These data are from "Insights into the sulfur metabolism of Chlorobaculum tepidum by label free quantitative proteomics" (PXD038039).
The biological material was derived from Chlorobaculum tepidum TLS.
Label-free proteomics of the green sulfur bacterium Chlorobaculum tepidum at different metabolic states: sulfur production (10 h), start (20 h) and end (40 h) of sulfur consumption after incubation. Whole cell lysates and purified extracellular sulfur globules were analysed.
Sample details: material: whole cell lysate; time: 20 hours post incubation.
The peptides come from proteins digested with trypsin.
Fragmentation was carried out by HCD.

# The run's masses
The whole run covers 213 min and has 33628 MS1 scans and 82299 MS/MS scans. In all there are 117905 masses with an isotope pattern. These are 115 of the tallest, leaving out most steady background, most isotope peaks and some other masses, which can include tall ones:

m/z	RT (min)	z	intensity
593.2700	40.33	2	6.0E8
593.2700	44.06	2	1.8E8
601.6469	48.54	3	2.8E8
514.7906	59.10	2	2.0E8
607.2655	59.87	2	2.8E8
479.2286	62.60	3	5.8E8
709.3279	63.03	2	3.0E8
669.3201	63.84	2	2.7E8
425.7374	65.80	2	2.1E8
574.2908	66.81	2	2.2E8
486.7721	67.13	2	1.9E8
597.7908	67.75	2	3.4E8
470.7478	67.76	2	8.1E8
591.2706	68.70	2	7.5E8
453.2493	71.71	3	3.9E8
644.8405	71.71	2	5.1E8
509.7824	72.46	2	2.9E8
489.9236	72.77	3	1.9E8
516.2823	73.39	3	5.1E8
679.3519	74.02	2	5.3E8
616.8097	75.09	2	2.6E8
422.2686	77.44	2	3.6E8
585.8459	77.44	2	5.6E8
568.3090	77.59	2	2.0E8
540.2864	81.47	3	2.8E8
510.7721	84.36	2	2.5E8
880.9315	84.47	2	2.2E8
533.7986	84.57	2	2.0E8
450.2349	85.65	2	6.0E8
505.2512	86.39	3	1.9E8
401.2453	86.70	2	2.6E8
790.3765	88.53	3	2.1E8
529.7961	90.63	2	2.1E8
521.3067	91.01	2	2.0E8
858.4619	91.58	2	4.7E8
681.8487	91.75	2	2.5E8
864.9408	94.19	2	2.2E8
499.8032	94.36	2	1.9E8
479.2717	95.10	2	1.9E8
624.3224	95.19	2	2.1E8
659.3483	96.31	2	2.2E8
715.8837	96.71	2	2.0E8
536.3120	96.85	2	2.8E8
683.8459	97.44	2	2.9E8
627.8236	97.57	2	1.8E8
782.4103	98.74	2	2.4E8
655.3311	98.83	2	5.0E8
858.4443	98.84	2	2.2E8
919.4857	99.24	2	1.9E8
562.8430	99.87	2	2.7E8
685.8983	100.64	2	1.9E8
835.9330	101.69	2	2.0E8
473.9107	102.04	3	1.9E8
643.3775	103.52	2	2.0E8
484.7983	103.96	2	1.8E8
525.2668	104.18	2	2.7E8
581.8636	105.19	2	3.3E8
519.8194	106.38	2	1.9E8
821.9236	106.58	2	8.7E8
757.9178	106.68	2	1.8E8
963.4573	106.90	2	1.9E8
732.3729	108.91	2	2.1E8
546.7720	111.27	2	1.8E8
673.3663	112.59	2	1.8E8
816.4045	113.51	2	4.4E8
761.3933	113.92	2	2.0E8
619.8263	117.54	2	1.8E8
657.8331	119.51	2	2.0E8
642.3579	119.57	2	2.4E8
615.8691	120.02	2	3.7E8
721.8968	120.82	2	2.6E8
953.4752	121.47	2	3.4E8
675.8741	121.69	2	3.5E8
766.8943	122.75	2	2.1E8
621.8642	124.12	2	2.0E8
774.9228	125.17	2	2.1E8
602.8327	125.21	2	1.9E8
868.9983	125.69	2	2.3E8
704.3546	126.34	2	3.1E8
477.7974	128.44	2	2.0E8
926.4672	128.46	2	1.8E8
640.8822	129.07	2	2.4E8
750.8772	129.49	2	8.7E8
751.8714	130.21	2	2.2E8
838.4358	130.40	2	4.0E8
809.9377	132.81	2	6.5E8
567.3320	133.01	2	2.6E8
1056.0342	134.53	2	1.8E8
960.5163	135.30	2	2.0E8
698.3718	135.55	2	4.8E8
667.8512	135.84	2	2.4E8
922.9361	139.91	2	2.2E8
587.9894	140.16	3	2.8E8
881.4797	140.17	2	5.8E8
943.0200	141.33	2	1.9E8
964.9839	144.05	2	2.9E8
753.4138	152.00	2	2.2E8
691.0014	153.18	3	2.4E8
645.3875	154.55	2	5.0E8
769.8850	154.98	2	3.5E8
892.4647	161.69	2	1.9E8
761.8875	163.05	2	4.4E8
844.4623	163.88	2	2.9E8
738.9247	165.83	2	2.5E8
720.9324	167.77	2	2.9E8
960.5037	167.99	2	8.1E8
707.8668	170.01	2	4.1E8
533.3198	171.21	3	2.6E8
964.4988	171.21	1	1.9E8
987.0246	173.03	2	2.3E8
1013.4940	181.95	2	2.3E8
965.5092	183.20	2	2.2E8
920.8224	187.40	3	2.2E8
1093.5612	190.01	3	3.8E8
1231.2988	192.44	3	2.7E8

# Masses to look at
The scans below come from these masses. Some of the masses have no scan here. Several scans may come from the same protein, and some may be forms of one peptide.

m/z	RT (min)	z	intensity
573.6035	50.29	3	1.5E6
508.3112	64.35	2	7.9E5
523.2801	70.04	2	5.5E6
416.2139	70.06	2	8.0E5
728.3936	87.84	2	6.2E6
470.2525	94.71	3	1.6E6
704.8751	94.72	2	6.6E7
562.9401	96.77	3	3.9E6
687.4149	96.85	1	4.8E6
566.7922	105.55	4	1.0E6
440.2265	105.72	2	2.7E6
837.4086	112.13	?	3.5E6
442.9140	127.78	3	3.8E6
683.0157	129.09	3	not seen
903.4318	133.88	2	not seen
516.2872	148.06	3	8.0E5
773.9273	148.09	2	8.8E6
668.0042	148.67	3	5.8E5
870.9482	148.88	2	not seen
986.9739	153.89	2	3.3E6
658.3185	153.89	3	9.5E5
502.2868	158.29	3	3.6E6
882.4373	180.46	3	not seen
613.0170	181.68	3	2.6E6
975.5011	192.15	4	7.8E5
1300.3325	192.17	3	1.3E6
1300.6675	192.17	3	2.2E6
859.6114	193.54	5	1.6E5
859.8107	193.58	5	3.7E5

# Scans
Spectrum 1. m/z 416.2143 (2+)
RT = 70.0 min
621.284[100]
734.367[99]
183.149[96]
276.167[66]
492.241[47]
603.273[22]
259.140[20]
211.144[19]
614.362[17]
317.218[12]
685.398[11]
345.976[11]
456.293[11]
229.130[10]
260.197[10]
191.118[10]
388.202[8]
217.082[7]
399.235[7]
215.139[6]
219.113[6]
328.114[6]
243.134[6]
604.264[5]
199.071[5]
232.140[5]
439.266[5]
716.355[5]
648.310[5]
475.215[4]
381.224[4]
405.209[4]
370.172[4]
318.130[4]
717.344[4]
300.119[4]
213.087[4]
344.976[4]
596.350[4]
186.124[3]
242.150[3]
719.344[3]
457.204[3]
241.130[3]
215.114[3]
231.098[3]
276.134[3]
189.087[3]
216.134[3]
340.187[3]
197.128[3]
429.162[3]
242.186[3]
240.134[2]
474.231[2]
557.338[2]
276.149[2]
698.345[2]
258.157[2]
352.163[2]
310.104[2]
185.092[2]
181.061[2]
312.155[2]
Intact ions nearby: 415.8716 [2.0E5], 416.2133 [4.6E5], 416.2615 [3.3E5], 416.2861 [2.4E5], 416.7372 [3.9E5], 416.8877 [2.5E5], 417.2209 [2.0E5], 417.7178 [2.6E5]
Ions assigned: 276.167 (y(2)); 405.209 (y(3)); 492.241 (y(4)); 621.284 (y(5)); 734.367 (y(6)); 211.144 (b(2)); 340.187 (b(3)); 258.157 (y(2)-H2O); 259.140 (y(2)-NH3); 474.231 (y(4)-H2O); 475.215 (y(4)-NH3); 603.273 (y(5)-H2O); 716.355 (y(6)-H2O); 717.344 (y(6)-NH3); 183.149 (a(2)); 189.087 (internal-ES-CO); 199.071 (internal-ES-H2O); 213.087 (internal-ET-H2O); 215.139 (internal-LE-CO); 217.082 (internal-ES); 231.098 (internal-ET); 243.134 (internal-LE); 300.119 (internal-SET-H2O); 318.130 (internal-SET)
Potential peptides:
1. PLESETR, 0.99
Source protein: magnesium chelatase (bchH-1, Q8KB39)

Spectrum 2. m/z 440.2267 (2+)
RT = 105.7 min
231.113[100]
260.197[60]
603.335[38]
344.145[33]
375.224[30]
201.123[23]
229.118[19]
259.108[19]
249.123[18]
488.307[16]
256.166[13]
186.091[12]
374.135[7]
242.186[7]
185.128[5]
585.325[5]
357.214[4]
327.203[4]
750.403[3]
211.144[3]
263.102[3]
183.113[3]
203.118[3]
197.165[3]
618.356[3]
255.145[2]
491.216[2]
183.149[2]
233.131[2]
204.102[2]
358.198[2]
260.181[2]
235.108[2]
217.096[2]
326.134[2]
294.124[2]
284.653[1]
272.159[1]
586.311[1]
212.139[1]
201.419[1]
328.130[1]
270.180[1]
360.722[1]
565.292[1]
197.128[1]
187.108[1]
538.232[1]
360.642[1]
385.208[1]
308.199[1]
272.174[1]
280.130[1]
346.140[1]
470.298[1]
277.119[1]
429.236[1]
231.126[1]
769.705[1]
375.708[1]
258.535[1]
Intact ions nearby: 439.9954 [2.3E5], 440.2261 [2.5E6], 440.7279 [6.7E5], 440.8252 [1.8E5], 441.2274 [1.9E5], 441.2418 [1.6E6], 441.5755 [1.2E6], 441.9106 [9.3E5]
Ions assigned: 260.197 (y(2)); 375.224 (y(3)); 488.307 (y(4)); 603.335 (y(5)); 750.403 (y(6)); 375.708 (y(6)++); 277.119 (b(2)); 242.186 (y(2)-H2O); 357.214 (y(3)-H2O); 358.198 (y(3)-NH3); 470.298 (y(4)-H2O); 585.325 (y(5)-H2O); 586.311 (y(5)-NH3); 259.108 (b(2)-H2O); 374.135 (b(3)-H2O); 249.123 (a(2)); 201.123 (internal-DL-CO); 229.118 (internal-DL); 235.108 (internal-FD-CO); 263.102 (internal-FD); 344.145 (internal-DLD); 491.216 (internal-FDLD)
Potential peptides:
1. EFDLDLK, 0.99
Source protein: magnesium chelatase (bchH-1, Q8KB39)

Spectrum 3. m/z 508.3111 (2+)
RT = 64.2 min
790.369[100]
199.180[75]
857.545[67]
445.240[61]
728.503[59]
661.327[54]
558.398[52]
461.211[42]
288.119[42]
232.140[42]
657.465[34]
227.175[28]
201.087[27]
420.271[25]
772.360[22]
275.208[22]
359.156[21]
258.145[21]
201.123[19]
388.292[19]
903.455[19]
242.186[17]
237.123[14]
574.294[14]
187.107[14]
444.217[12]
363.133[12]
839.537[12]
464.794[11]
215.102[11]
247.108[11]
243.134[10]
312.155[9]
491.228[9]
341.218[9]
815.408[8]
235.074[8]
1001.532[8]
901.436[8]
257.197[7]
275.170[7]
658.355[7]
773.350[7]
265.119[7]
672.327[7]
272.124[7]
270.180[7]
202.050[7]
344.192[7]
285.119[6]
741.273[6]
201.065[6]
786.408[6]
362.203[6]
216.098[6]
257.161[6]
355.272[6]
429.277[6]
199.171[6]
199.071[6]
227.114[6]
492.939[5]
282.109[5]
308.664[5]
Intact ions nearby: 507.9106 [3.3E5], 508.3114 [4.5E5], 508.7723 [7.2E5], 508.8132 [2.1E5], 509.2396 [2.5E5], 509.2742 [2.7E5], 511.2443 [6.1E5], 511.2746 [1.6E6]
Ions assigned: 275.208 (y(2)); 388.292 (y(3)); 558.398 (y(5)); 657.465 (y(6)); 728.503 (y(7)); 857.545 (y(8)); 429.277 (y(8)++); 464.794 (y(9)++); 288.119 (b(3)); 359.156 (b(4)); 257.197 (y(2)-H2O); 839.537 (y(8)-H2O); 420.271 (y(8)-H2O++); 270.180 (internal-VGI); 272.124 (internal-AEA); 341.218 (internal-AVGI); 355.272 (internal-ILK)
Potential peptides:
1. SAEAVGILKK, 0.99
Source protein: magnesium chelatase (bchH-1, Q8KB39)

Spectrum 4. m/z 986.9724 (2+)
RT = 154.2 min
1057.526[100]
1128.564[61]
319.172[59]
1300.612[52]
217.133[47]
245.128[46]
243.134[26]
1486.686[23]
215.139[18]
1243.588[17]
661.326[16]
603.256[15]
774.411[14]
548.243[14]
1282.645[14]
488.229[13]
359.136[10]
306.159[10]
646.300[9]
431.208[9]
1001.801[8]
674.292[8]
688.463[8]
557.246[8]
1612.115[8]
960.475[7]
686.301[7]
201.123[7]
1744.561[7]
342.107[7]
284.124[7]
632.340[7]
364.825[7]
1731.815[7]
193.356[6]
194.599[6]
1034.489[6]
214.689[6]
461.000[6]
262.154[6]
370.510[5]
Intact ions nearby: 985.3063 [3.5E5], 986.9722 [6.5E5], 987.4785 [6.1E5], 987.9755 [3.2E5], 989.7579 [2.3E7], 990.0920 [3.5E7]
Ions assigned: 262.154 (y(2)); 319.172 (y(3)); 548.243 (y(5)); 661.326 (y(6)); 774.411 (y(7)); 960.475 (y(9)); 1057.526 (y(10)); 1128.564 (y(11)); 1243.588 (y(12)); 1300.612 (y(13)); 1486.686 (y(14)); 243.134 (b(2)); 215.139 (a(2)); 217.133 (internal-PF-CO); 245.128 (internal-PF); 284.124 (internal-DAP); 359.136 (internal-WGD); 431.208 (internal-PFW); 488.229 (internal-PFWG); 603.256 (internal-PFWGD); 674.292 (internal-PFWGDA)
Potential peptides:
1. IEPFWGDAPGELLNDGSR, 0.99
Source protein: magnesium chelatase (bchH-1, Q8KB39)

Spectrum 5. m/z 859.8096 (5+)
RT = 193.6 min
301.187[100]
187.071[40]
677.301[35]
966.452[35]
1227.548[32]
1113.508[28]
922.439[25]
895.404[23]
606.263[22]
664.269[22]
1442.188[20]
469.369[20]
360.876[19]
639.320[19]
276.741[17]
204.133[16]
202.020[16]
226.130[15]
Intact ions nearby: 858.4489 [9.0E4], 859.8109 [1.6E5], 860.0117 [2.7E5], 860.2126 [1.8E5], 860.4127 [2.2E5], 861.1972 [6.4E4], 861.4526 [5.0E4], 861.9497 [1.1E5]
Ions assigned: 204.133 (y(2)); 301.187 (y(3)); 187.071 (b(2)); 606.263 (b(6)); 677.301 (b(7)); 895.404 (b(9)); 966.452 (b(10)); 1113.508 (b(11))
Potential peptides:
1. DAAPNHAFAAFYSWLDREFGADALLHFGTHGALEFM(ox)PGK isolated at M+1, 0.40
2. DAAPNHAFAAFYSW(ox)LDREFGADALLHFGTHGALEFMPGK isolated at M+1, 0.15
The peaks do not settle the modification site.
Source protein: magnesium chelatase (bchH-1, Q8KB39), if the peptide is right

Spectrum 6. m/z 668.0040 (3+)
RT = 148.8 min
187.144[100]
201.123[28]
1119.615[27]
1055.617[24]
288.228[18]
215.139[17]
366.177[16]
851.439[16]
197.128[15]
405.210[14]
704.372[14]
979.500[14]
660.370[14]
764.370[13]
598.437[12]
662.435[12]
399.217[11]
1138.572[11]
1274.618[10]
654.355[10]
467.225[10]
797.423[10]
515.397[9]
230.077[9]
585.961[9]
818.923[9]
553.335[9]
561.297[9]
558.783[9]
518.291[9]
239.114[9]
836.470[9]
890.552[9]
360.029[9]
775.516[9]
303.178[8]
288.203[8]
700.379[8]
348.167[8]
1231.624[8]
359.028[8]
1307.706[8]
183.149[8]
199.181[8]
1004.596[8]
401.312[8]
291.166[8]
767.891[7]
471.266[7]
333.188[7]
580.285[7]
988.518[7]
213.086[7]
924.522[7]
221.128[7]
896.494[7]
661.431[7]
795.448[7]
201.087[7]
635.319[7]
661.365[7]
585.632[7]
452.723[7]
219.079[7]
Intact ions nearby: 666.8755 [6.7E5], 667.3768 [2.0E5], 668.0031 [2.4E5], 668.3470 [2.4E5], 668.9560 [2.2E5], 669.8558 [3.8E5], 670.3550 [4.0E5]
Ions assigned: 291.166 (y(3)); 405.210 (y(4)); 518.291 (y(5)); 704.372 (y(6)); 851.439 (y(7)); 979.500 (y(8)); 558.783 (y(9)++); 1274.618 (y(11)); 767.891 (y(13)++); 366.177 (b(3)); 467.225 (b(4)); 348.167 (b(3)-H2O); 201.123 (a(2))
Potential peptides:
1. DIHTFISAHQFWLNGSK isolated at M+1, 0.99
Source protein: magnesium chelatase (bchH-1, Q8KB39)

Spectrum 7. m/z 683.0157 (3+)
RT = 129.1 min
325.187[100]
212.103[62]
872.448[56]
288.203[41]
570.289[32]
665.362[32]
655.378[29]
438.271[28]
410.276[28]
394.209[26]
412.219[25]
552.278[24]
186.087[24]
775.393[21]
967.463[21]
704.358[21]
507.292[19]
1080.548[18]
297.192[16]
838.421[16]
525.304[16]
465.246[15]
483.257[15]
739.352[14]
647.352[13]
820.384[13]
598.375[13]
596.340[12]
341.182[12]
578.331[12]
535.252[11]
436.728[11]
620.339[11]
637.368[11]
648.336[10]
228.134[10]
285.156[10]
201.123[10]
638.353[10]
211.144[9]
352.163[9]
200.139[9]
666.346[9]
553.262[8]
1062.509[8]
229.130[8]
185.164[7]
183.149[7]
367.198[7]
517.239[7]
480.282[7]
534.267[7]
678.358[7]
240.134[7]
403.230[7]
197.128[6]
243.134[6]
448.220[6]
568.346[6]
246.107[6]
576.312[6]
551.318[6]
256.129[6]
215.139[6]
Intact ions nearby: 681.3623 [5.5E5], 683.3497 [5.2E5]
Ions assigned: 288.203 (y(2)); 403.230 (y(3)); 704.358 (y(6)); 775.393 (y(7)); 872.448 (y(8)); 436.728 (y(8)++); 820.384 (b(7)); 1062.509 (b(9))
Potential peptides:
1. LKNEGYDIELPASVDDLR, 0.90
Source protein: magnesium chelatase (bchH-1, Q8KB39)

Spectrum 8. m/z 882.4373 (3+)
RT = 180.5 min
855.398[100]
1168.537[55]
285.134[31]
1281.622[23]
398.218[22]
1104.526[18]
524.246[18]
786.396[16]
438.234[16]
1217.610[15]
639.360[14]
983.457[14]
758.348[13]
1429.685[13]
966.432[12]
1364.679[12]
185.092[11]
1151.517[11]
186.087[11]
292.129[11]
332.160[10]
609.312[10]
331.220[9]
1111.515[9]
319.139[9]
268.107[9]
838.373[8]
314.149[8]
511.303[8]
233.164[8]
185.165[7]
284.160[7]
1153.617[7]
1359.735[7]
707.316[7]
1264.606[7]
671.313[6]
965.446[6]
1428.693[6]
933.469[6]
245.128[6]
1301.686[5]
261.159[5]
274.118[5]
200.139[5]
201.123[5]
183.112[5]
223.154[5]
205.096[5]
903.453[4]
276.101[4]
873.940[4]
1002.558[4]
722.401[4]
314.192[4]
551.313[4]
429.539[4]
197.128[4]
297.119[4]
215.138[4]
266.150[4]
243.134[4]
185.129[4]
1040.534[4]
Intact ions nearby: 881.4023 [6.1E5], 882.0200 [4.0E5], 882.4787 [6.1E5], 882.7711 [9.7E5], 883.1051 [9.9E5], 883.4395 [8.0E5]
Ions assigned: 524.246 (y(4)); 671.313 (y(5)); 758.348 (y(6)); 855.398 (y(7)); 983.457 (y(8)); 1111.515 (y(9)); 1168.537 (y(10)); 1281.622 (y(11)); 1428.693 (y(12)); 285.134 (b(2)); 398.218 (b(3)); 511.303 (b(4)); 639.360 (b(6)); 786.396 (b(7)); 933.469 (b(8)); 1104.526 (b(10)); 1217.610 (b(11)); 609.312 (b(11)++); 1364.679 (b(12)); 838.373 (y(7)-NH3); 965.446 (y(8)-H2O); 966.432 (y(8)-NH3); 1151.517 (y(10)-NH3); 722.401 (b(7)-CH4SO); 1040.534 (b(10)-CH4SO); 1153.617 (b(11)-CH4SO); 185.092 (internal-PS); 186.087 (internal-GQ); 205.096 (internal-FG); 233.164 (internal-LF-CO); 261.159 (internal-LF); 274.118 (internal-SFG-H2O); 276.101 (internal-GAM(ox)); 292.129 (internal-SFG); 314.149 (internal-PSF-H2O); 319.139 (internal-FGN); 332.160 (internal-PSF)
Potential peptides:
1. FHILGAM(ox)FGNLFIGQQPSFGYER, 0.99
Source protein: magnesium chelatase (bchH-1, Q8KB39)

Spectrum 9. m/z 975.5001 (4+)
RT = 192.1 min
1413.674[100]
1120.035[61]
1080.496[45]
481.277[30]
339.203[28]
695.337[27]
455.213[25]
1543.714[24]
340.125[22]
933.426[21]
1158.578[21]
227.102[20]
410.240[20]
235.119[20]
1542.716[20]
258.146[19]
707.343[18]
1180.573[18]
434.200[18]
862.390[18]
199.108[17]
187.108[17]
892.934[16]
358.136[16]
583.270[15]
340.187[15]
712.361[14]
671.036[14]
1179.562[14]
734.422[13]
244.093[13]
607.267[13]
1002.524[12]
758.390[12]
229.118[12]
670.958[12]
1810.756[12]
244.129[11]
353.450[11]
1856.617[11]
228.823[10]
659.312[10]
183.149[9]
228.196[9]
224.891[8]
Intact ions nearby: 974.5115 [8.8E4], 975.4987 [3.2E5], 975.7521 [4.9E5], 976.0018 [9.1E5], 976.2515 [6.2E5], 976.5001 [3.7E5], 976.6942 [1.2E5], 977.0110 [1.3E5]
Ions assigned: 434.200 (y(4)); 862.390 (y(8)); 933.426 (y(9)); 1080.496 (y(10)); 1179.562 (y(11)); 1413.674 (y(13)); 707.343 (y(13)++); 1542.716 (y(14)); 244.093 (b(2)); 358.136 (b(3)); 712.361 (b(7)); 340.125 (b(3)-H2O); 695.337 (b(7)-NH3); 258.146 (internal-SVA); 339.203 (internal-PLQ); 340.187 (internal-PEL); 410.240 (internal-APLQ); 455.213 (internal-PELD); 481.277 (internal-PLQAA); 583.270 (internal-PELDGA); 1180.573 (y(11) 13C); 1543.714 (y(14) 13C)
Potential peptides:
1. ENNLGLAPLQAALSVAVPELDGAIEPHVFAGLEEGSDR, 0.90
Source protein: magnesium chelatase (bchH-1, Q8KB39)

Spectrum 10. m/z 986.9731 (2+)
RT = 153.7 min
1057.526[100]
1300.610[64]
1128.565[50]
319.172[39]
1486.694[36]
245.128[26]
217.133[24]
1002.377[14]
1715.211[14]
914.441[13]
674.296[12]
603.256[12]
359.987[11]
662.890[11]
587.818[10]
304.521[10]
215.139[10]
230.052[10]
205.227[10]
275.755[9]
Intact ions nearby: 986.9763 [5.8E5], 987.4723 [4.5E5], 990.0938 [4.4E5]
Same precursor as scan 4. Recurring here: scan 4's y(3), y(10), y(11), y(13) and y(14).
Ions assigned: 319.172 (y(3)); 1057.526 (y(10)); 1128.565 (y(11)); 1300.610 (y(13)); 1486.694 (y(14)); 215.139 (a(2)); 217.133 (internal-PF-CO); 245.128 (internal-PF); 603.256 (internal-PFWGD); 674.296 (internal-PFWGDA)
Potential peptides:
1. IEPFWGDAPGELLNDGSR, 0.90
Source protein: magnesium chelatase (bchH-1, Q8KB39)

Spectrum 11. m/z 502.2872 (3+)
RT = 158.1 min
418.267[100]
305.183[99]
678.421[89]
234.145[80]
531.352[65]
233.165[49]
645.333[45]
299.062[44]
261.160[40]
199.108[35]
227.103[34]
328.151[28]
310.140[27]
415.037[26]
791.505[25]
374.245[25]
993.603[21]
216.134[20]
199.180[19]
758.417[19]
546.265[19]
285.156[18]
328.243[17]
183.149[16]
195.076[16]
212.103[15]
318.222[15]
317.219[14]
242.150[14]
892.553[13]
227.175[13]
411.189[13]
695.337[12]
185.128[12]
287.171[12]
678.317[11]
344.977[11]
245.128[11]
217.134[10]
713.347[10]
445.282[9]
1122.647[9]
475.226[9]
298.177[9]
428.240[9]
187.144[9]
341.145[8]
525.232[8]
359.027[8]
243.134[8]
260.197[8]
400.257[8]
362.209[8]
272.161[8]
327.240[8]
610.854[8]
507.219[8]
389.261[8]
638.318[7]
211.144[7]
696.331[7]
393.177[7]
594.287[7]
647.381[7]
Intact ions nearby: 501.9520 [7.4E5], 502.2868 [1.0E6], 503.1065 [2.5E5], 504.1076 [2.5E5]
Ions assigned: 234.145 (y(2)); 305.183 (y(3)); 418.267 (y(4)); 531.352 (y(5)); 678.421 (y(6)); 791.505 (y(7)); 892.553 (y(8)); 993.603 (y(9)); 1122.647 (y(10)); 285.156 (b(3)); 713.347 (b(7)); 216.134 (y(2)-H2O); 287.171 (y(3)-H2O); 400.257 (y(4)-H2O); 594.287 (b(6)-H2O); 695.337 (b(7)-H2O); 185.128 (internal-IA); 199.108 (internal-PE-CO); 199.180 (internal-II-CO); 212.103 (internal-NP); 227.103 (internal-PE); 227.175 (internal-II); 233.165 (internal-LF-CO); 261.160 (internal-LF); 272.161 (internal-IAS); 310.140 (internal-PET-H2O); 328.151 (internal-PET); 341.145 (internal-NPE); 362.209 (internal-TLF); 374.245 (internal-LFI); 445.282 (internal-FIIA)
Potential peptides:
1. GLNPETTLFIIASK isolated at M+1, 0.90
Source protein: Glucose-6-phosphate isomerase (pgi, Q8KDQ7)

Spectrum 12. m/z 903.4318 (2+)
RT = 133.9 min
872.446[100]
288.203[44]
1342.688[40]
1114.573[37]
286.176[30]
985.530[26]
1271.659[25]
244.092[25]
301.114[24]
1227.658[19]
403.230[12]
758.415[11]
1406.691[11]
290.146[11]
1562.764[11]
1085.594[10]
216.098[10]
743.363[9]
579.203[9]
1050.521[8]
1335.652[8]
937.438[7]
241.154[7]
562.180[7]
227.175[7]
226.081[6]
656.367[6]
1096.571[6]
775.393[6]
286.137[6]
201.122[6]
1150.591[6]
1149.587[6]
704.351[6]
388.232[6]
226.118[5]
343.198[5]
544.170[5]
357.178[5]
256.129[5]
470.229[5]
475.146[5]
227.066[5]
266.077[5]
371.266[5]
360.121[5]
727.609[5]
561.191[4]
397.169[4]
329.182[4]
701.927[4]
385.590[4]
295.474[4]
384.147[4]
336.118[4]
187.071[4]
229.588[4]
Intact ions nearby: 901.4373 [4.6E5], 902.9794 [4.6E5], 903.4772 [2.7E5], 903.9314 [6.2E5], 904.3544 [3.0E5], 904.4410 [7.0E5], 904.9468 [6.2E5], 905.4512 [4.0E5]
Against scan 7, the neutral mass is about 241.18 Da lighter. The peaks in common include that scan's y(2), y(3), y(6), y(7) and y(8). Shifted by that mass: scan 7's b(7) to 579.203 (b(5) here).
Ions assigned: 288.203 (y(2)); 403.230 (y(3)); 704.351 (y(6)); 775.393 (y(7)); 872.446 (y(8)); 985.530 (y(9)); 1114.573 (y(10)); 1227.658 (y(11)); 1342.688 (y(12)); 1562.764 (y(14)); 244.092 (b(2)); 301.114 (b(3)); 579.203 (b(5)); 1096.571 (y(10)-H2O); 226.081 (b(2)-H2O); 227.066 (b(2)-NH3); 561.191 (b(5)-H2O); 562.180 (b(5)-NH3); 216.098 (a(2)); 187.071 (internal-EG); 256.129 (internal-PAS); 336.118 (internal-GYD)
Potential peptides:
1. NEGYDIELPASVDDLR, 0.99
Source protein: magnesium chelatase (bchH-1, Q8KB39)
Probable second peptide in the scan: TALLAGEVIDTSVM(ox)NVR (2+), giving 286.176 (b(3)); 388.232 (y(3)); 937.438 (y(8)); 1050.521 (y(9)); 1149.587 (y(10)); 1335.652 (y(12)); 1406.691 (y(13))

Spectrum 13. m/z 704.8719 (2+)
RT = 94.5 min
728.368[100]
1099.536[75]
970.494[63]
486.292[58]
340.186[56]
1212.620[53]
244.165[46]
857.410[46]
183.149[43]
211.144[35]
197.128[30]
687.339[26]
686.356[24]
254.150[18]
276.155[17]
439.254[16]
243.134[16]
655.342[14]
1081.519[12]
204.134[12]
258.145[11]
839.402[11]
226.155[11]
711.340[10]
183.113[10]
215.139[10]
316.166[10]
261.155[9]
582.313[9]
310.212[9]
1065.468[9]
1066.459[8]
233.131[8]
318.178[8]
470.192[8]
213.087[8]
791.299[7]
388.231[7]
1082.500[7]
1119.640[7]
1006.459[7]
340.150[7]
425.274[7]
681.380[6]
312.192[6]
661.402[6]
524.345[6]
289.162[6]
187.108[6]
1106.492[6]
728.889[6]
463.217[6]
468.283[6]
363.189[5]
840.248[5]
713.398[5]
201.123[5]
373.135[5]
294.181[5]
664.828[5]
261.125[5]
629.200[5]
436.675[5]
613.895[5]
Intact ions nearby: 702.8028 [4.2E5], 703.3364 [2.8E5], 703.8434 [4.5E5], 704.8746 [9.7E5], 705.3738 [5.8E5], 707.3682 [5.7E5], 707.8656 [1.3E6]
Ions assigned: 289.162 (y(2)); 388.231 (y(3)); 728.368 (y(6)); 857.410 (y(7)); 970.494 (y(8)); 1099.536 (y(9)); 1212.620 (y(10)); 655.342 (y(11)++); 197.128 (b(2)); 310.212 (b(3)); 439.254 (b(4)); 681.380 (b(6)); 711.340 (y(6)-NH3); 839.402 (y(7)-H2O); 1081.519 (y(9)-H2O); 183.149 (internal-PL-CO); 211.144 (internal-PL); 215.139 (internal-LE-CO); 243.134 (internal-LE); 340.186 (internal-PLE); 582.313 (internal-PLEIE)
Potential peptides:
1. VPLEIEPNEVNR, 0.99
Source protein: Riboflavin biosynthesis protein RibBA (ribBA, Q8KC35)

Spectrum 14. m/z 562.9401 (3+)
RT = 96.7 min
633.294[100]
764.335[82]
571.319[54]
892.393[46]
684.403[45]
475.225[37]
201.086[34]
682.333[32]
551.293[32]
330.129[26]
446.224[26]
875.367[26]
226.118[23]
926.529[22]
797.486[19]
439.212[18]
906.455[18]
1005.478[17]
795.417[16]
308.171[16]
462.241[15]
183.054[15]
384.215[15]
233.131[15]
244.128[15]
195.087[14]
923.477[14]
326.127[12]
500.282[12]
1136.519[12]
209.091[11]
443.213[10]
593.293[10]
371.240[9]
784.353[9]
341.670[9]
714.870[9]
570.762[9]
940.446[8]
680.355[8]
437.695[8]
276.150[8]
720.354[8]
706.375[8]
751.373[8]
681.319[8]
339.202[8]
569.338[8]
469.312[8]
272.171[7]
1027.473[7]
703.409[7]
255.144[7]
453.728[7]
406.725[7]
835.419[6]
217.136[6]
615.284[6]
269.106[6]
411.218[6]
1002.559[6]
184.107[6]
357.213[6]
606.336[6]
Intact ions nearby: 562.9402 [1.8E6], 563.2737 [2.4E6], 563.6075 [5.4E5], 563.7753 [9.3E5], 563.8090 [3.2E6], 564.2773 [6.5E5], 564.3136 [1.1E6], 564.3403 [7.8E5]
Ions assigned: 475.225 (y(4)); 633.294 (y(6)); 764.335 (y(7)); 892.393 (y(8)); 1005.478 (y(9)); 1136.519 (y(10)); 244.128 (b(2)); 357.213 (b(3)); 551.293 (b(5)); 276.150 (b(5)++); 682.333 (b(6)); 341.670 (b(6)++); 795.417 (b(7)); 923.477 (b(8)); 462.241 (b(8)++); 615.284 (y(6)-H2O); 875.367 (y(8)-NH3); 437.695 (y(8)-H2O++); 226.118 (b(2)-H2O); 339.202 (b(3)-H2O); 906.455 (b(8)-NH3); 453.728 (b(8)-NH3++); 195.087 (internal-GH); 269.106 (internal-HM); 308.171 (internal-LGH); 326.127 (internal-GHM); 439.212 (internal-LGHM)
Potential peptides:
1. DKLGHMIQMASGNER, 0.99
Source protein: Riboflavin biosynthesis protein RibBA (ribBA, Q8KC35)
Probable second peptide in the scan: AEELIAEVPR (2+), giving 201.086 (b(2)); 272.171 (y(2)); 330.129 (b(3)); 371.240 (y(3)); 443.213 (b(4)); 500.282 (y(4)); 571.319 (y(5)); 684.403 (y(6)); 797.486 (y(7)); 926.529 (y(8))

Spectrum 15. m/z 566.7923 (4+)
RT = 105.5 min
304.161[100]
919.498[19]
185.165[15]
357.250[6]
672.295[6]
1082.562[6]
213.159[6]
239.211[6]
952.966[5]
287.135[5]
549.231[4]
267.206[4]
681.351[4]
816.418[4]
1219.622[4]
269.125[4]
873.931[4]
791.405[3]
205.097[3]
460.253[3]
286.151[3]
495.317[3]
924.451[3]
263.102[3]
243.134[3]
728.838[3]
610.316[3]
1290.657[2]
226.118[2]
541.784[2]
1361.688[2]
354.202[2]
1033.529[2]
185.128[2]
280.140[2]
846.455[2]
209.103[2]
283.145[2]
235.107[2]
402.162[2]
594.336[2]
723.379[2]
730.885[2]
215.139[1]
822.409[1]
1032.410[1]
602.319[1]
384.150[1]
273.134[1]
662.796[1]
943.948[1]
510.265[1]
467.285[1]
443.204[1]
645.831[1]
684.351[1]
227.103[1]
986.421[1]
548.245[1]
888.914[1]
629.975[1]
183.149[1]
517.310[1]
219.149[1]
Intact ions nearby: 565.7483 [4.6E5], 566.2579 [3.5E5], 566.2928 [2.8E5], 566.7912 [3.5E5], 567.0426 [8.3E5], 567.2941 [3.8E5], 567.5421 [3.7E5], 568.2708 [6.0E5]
Ions assigned: 594.336 (y(4)); 723.379 (y(5)); 919.498 (y(7)); 460.253 (y(7)++); 1082.562 (y(8)); 541.784 (y(8)++); 1219.622 (y(9)); 610.316 (y(9)++); 1290.657 (y(10)); 645.831 (y(10)++); 1361.688 (y(11)); 681.351 (y(11)++); 730.885 (y(12)++); 816.418 (y(14)++); 873.931 (y(15)++); 924.451 (y(16)++); 952.966 (y(17)++); 213.159 (b(2)); 185.165 (a(2)); 280.140 (internal-AAH); 443.204 (internal-AAHY)
Potential peptides:
1. LVFGTDGNVAAHYPVEQYRK, 0.99
Source protein: magnesium chelatase (bchH-1, Q8KB39)

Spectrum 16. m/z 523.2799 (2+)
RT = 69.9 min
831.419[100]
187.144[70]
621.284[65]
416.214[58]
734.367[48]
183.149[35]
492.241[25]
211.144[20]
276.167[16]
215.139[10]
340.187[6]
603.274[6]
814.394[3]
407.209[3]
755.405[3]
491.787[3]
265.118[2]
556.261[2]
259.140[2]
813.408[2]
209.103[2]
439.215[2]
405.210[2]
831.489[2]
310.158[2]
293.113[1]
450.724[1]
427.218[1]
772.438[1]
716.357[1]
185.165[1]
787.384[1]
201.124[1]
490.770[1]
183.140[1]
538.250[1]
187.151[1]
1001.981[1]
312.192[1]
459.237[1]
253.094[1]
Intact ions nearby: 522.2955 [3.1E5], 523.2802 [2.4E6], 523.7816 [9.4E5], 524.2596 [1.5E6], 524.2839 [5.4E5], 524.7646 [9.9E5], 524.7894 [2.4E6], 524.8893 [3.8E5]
Compared with scan 1, this peptide measures about 214.13 Da heavier. The two peak together, so the shorter may have broken off the longer in the ion source. Shared peaks include that scan's y(2), y(3), y(4), y(5) and y(6).
Ions assigned: 276.167 (y(2)); 405.210 (y(3)); 492.241 (y(4)); 621.284 (y(5)); 734.367 (y(6)); 831.419 (y(7)); 416.214 (y(7)++); 215.139 (b(2)); 312.192 (b(3)); 259.140 (y(2)-NH3); 603.274 (y(5)-H2O); 716.357 (y(6)-H2O); 813.408 (y(7)-H2O); 814.394 (y(7)-NH3); 407.209 (y(7)-H2O++); 187.144 (a(2)); 183.149 (internal-LP-CO); 211.144 (internal-LP); 340.187 (internal-PLE); 427.218 (internal-PLES); 556.261 (internal-PLESE)
Potential peptides:
1. TLPLESETR, 0.99
Source protein: magnesium chelatase (bchH-1, Q8KB39)

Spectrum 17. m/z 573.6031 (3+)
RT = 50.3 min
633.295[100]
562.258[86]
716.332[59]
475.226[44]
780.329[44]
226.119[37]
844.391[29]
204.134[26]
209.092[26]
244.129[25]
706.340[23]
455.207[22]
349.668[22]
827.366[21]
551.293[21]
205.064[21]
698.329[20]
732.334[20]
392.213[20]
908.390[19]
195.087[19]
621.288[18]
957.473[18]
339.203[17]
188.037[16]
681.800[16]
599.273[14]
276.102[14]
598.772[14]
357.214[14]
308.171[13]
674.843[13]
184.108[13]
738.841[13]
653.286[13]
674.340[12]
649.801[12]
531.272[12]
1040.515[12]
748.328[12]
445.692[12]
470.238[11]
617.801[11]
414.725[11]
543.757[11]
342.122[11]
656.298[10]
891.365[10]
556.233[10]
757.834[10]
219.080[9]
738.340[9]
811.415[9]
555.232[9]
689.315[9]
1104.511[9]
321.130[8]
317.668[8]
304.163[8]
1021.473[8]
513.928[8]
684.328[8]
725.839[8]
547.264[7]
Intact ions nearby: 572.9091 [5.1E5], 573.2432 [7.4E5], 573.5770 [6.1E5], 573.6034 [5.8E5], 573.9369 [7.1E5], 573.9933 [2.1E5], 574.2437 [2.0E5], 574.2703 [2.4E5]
Relative to scan 14, this peptide measures about 31.99 Da heavier. Shared peaks include scan 14's b(2), b(3), b(5), y(4) and y(6).
Ions assigned: 304.163 (y(2)); 475.226 (y(4)); 562.258 (y(5)); 633.295 (y(6)); 780.329 (y(7)); 908.390 (y(8)); 1021.473 (y(9)); 653.286 (y(11)++); 681.800 (y(12)++); 738.340 (y(13)++); 244.129 (b(2)); 357.214 (b(3)); 551.293 (b(5)); 698.329 (b(6)); 349.668 (b(6)++); 811.415 (b(7)); 470.238 (b(8)++); 543.757 (b(9)++); 716.332 (y(7)-CH4SO); 844.391 (y(8)-CH4SO); 891.365 (y(8)-NH3); 445.692 (y(8)-H2O++); 957.473 (y(9)-CH4SO); 1104.511 (y(10)-CH4SO); 621.288 (y(11)-CH4SO++); 649.801 (y(12)-CH4SO++); 706.340 (y(13)-CH4SO++); 226.119 (b(2)-H2O); 339.203 (b(3)-H2O); 195.087 (internal-GH); 219.080 (internal-M(ox)A); 276.102 (internal-QM(ox)); 308.171 (internal-LGH); 342.122 (internal-GHM(ox)); 455.207 (internal-LGHM(ox)); 738.841 (y(13)++ 13C)
Potential peptides:
1. DKLGHM(ox)IQM(ox)ASGNER, 0.99
Source protein: Riboflavin biosynthesis protein RibBA (ribBA, Q8KC35)

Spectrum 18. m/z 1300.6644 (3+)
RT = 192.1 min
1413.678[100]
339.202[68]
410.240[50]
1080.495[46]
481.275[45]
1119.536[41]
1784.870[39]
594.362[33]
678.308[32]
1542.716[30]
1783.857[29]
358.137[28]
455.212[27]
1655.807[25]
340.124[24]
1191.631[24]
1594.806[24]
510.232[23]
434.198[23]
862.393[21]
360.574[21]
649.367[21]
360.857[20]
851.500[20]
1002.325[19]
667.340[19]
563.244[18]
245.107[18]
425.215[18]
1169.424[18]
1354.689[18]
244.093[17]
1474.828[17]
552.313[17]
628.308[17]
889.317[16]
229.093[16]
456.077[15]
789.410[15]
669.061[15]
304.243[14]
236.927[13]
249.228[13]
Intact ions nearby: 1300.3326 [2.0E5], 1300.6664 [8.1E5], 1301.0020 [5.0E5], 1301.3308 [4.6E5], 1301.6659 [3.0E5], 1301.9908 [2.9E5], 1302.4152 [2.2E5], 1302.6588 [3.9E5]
Ions assigned: 434.198 (y(4)); 563.244 (y(5)); 862.393 (y(8)); 1080.495 (y(10)); 1413.678 (y(13)); 1542.716 (y(14)); 1655.807 (y(15)); 1783.857 (y(17)); 1119.536 (y(21)++); 244.093 (b(2)); 358.137 (b(3)); 340.124 (b(3)-H2O); 510.232 (b(5)-H2O); 339.202 (internal-PLQ); 410.240 (internal-APLQ); 455.212 (internal-PELD); 481.275 (internal-PLQAA); 594.362 (internal-PLQAAL); 1784.870 (y(17) 13C)
Potential peptides:
1. ENNLGLAPLQAALSVAVPELDGAIEPHVFAGLEEGSDR isolated at M+1, 0.65
2. ENNLGLAPLQ(deam)AALSVAVPELDGAIEPHVFAGLEEGSDR, 0.20
The 1 Da shift has two readings: isotope or deamidation.
Source protein: magnesium chelatase (bchH-1, Q8KB39)

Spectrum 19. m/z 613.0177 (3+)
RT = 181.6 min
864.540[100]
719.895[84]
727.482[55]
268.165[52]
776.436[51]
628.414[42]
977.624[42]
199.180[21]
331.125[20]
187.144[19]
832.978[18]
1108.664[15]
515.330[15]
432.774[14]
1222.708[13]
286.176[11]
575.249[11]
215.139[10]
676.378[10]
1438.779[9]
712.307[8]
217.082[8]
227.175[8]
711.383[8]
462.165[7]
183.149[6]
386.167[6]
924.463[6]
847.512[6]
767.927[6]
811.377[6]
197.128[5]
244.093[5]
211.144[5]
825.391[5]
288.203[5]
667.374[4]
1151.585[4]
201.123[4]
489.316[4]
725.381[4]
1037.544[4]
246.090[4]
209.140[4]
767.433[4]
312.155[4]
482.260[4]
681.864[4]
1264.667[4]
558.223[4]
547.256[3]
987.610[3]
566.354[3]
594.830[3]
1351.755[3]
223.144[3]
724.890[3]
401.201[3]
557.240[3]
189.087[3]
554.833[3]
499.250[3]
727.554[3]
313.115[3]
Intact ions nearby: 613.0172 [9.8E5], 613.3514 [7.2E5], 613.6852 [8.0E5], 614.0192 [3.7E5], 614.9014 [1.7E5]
Ions assigned: 288.203 (y(2)); 515.330 (y(4)); 628.414 (y(5)); 727.482 (y(6)); 864.540 (y(7)); 432.774 (y(7)++); 977.624 (y(8)); 489.316 (y(8)++); 1108.664 (y(9)); 554.833 (y(9)++); 1222.708 (y(10)); 1351.755 (y(11)); 676.378 (y(11)++); 1438.779 (y(12)); 719.895 (y(12)++); 776.436 (y(13)++); 832.978 (y(14)++); 286.176 (b(3)); 847.512 (y(7)-NH3); 667.374 (y(11)-H2O++); 711.383 (y(12)-NH3++); 767.433 (y(13)-H2O++); 767.927 (y(13)-NH3++); 268.165 (b(3)-H2O); 187.144 (internal-TL-CO); 189.087 (internal-SE-CO); 197.128 (internal-TL-H2O); 199.180 (internal-LL-CO); 201.123 (internal-LS); 215.139 (internal-TL); 217.082 (internal-SE); 227.175 (internal-LL); 244.093 (internal-EN); 246.090 (internal-NM); 313.115 (internal-SEN-H2O); 331.125 (internal-SEN); 462.165 (internal-SENM)
Potential peptides:
1. ATLLSENMLHVINLLR, 0.99
Source protein: magnesium chelatase (bchH-1, Q8KB39)

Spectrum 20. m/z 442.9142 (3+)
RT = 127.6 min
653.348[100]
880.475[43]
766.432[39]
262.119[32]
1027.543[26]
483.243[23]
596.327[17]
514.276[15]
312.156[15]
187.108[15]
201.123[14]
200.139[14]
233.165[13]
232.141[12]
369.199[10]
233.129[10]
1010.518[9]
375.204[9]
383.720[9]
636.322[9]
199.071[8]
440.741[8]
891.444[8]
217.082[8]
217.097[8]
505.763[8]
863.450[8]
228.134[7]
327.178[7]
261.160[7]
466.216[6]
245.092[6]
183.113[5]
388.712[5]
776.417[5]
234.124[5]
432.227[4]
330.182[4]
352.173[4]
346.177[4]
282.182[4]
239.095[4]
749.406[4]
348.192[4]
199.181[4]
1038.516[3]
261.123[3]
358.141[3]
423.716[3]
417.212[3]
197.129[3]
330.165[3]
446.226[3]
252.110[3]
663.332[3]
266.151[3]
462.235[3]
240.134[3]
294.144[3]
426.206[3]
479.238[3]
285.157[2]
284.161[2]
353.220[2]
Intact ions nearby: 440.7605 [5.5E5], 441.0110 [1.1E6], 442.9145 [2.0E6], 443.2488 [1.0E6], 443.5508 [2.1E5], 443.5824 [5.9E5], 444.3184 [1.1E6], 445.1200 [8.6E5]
Ions assigned: 232.141 (y(2)); 369.199 (y(3)); 483.243 (y(4)); 596.327 (y(5)); 653.348 (y(6)); 327.178 (y(6)++); 766.432 (y(7)); 383.720 (y(7)++); 880.475 (y(8)); 440.741 (y(8)++); 1027.543 (y(9)); 514.276 (y(9)++); 187.108 (b(2)); 352.173 (y(3)-NH3); 466.216 (y(4)-NH3); 636.322 (y(6)-NH3); 749.406 (y(7)-NH3); 375.204 (y(7)-NH3++); 863.450 (y(8)-NH3); 432.227 (y(8)-NH3++); 1010.518 (y(9)-NH3); 505.763 (y(9)-NH3++); 282.182 (b(3)-H2O); 183.113 (internal-SI-H2O); 200.139 (internal-NL-CO); 201.123 (internal-SI); 228.134 (internal-NL); 233.165 (internal-IF-CO); 234.124 (internal-FN-CO); 252.110 (internal-NH); 261.160 (internal-IF); 262.119 (internal-FN); 285.157 (internal-NLG); 330.182 (internal-SIF-H2O); 348.192 (internal-SIF); 462.235 (internal-SIFN)
Potential peptides:
1. VSIFNLGLNHGR, 0.99
Source protein: magnesium chelatase (bchH-1, Q8KB39)

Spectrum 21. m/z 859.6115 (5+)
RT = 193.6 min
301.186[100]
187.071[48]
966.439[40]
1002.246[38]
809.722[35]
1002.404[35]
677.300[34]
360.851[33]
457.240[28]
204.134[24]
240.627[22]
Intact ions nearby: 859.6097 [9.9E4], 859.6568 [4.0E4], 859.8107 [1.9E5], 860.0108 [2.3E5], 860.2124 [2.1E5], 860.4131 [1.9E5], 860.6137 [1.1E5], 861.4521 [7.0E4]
Ions assigned: 204.134 (y(2)); 301.186 (y(3)); 187.071 (b(2)); 677.300 (b(7)); 966.439 (b(10))
Potential peptides:
1. DAAPNHAFAAFYSWLDREFGADALLHFGTHGALEFM(ox)PGK, 0.60
Source protein: magnesium chelatase (bchH-1, Q8KB39), if the peptide is right

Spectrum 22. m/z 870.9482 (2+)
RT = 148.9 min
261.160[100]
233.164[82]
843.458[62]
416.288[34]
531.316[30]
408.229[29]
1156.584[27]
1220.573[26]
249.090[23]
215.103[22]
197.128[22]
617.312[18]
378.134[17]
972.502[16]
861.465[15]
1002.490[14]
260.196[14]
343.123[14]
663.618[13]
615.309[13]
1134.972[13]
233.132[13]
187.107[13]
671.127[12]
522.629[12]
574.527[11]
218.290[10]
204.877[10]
Ions assigned: 260.196 (y(2)); 416.288 (y(4)); 531.316 (y(5)); 843.458 (y(8)); 972.502 (y(9)); 1220.573 (y(11)); 261.160 (b(2)); 408.229 (b(3)); 1156.584 (y(11)-CH4SO); 233.164 (a(2)); 249.090 (internal-TM(ox)); 378.134 (internal-TM(ox)E)
Potential peptides:
1. FLFITM(ox)EPTNN(deam)GVLK, 0.98
Source protein: magnesium chelatase (bchH-1, Q8KB39)

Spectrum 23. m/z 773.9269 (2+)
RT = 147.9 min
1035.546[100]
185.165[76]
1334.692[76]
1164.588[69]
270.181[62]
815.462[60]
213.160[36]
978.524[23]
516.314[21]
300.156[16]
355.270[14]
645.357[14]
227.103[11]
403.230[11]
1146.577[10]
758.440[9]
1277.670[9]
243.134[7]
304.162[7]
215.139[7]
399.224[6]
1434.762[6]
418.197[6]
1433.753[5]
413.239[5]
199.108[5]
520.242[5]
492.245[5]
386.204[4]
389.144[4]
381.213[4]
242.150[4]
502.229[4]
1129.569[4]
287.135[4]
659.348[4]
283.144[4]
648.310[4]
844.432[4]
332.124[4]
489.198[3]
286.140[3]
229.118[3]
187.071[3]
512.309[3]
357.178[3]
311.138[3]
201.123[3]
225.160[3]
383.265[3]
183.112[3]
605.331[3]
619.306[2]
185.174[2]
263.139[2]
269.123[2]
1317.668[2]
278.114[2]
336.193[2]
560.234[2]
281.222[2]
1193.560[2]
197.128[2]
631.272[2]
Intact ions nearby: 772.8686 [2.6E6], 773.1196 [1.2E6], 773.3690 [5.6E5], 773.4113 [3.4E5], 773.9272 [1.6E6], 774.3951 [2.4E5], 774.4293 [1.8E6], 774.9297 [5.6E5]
Ions assigned: 304.162 (y(2)); 403.230 (y(3)); 516.314 (y(4)); 645.357 (y(5)); 758.440 (y(6)); 815.462 (y(7)); 978.524 (y(8)); 1035.546 (y(9)); 1164.588 (y(10)); 1277.670 (y(11)); 1334.692 (y(12)); 1433.753 (y(13)); 213.160 (b(2)); 270.181 (b(3)); 383.265 (b(4)); 512.309 (b(5)); 287.135 (y(2)-NH3); 386.204 (y(3)-NH3); 1146.577 (y(10)-H2O); 1317.668 (y(12)-NH3); 185.165 (a(2)); 355.270 (a(4)); 187.071 (internal-EG); 201.123 (internal-VE-CO); 215.139 (internal-LE-CO); 229.118 (internal-VE); 243.134 (internal-LE); 278.114 (internal-GYG); 300.156 (internal-GLE); 357.178 (internal-GLEG); 399.224 (internal-VGLE); 413.239 (internal-GLEI); 1434.762 (y(13) 13C)
Potential peptides:
1. IVGLEGYGLEIVER, 0.99
Source protein: Riboflavin biosynthesis protein RibBA (ribBA, Q8KC35)

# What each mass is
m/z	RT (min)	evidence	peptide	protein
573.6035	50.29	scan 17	DKLGHM(ox)IQM(ox)ASGNER	ribBA
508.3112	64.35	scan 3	SAEAVGILKK	bchH-1
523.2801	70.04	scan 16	TLPLESETR	bchH-1
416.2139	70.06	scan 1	PLESETR	bchH-1
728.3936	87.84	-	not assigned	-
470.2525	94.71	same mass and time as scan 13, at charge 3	VPLEIEPNEVNR	ribBA
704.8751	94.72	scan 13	VPLEIEPNEVNR	ribBA
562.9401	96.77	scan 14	DKLGHMIQMASGNER	ribBA
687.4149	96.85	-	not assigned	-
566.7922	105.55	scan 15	LVFGTDGNVAAHYPVEQYRK	bchH-1
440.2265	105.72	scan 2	EFDLDLK	bchH-1
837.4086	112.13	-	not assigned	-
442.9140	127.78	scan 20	VSIFNLGLNHGR	bchH-1
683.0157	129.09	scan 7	LKNEGYDIELPASVDDLR	bchH-1
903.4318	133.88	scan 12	NEGYDIELPASVDDLR	bchH-1
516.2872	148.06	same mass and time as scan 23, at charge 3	IVGLEGYGLEIVER	ribBA
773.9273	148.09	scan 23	IVGLEGYGLEIVER	ribBA
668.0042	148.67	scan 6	DIHTFISAHQFWLNGSK isolated at M+1	bchH-1
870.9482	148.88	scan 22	FLFITM(ox)EPTNN(deam)GVLK	bchH-1
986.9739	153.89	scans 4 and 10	IEPFWGDAPGELLNDGSR	bchH-1
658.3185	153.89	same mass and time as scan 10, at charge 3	IEPFWGDAPGELLNDGSR	bchH-1
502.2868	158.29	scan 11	GLNPETTLFIIASK isolated at M+1	pgi
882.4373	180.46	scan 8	FHILGAM(ox)FGNLFIGQQPSFGYER	bchH-1
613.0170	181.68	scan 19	ATLLSENMLHVINLLR	bchH-1
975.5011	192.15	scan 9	ENNLGLAPLQAALSVAVPELDGAIEPHVFAGLEEGSDR	bchH-1
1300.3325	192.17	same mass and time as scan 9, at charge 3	ENNLGLAPLQAALSVAVPELDGAIEPHVFAGLEEGSDR	bchH-1
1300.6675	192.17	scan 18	ENNLGLAPLQAALSVAVPELDGAIEPHVFAGLEEGSDR isolated at M+1 (uncertain)	bchH-1
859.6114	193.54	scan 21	DAAPNHAFAAFYSWLDREFGADALLHFGTHGALEFM(ox)PGK (uncertain)	bchH-1, if the peptide is right
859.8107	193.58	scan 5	DAAPNHAFAAFYSWLDREFGADALLHFGTHGALEFM(ox)PGK isolated at M+1 (only a guess)	bchH-1, if the peptide is right

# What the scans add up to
- Scans 1, 2, 3, 4, 6, 7, 8, 9, 10, 12, 15, 16, 18, 19, 20 and 22: 14 peptides of magnesium chelatase (bchH-1, Q8KB39). These scans cover residues 3-17, 26-44, 157-173, 246-261, 318-327, 348-394, 449-466, 475-494 and 502-542 of its 1278 residues. Scans 5 and 21 may belong here too.
- Scans 13, 14, 17 and 23: 3 peptides of Riboflavin biosynthesis protein RibBA (ribBA, Q8KC35). These scans cover residues 363-388 and 396-410 of its 427 residues.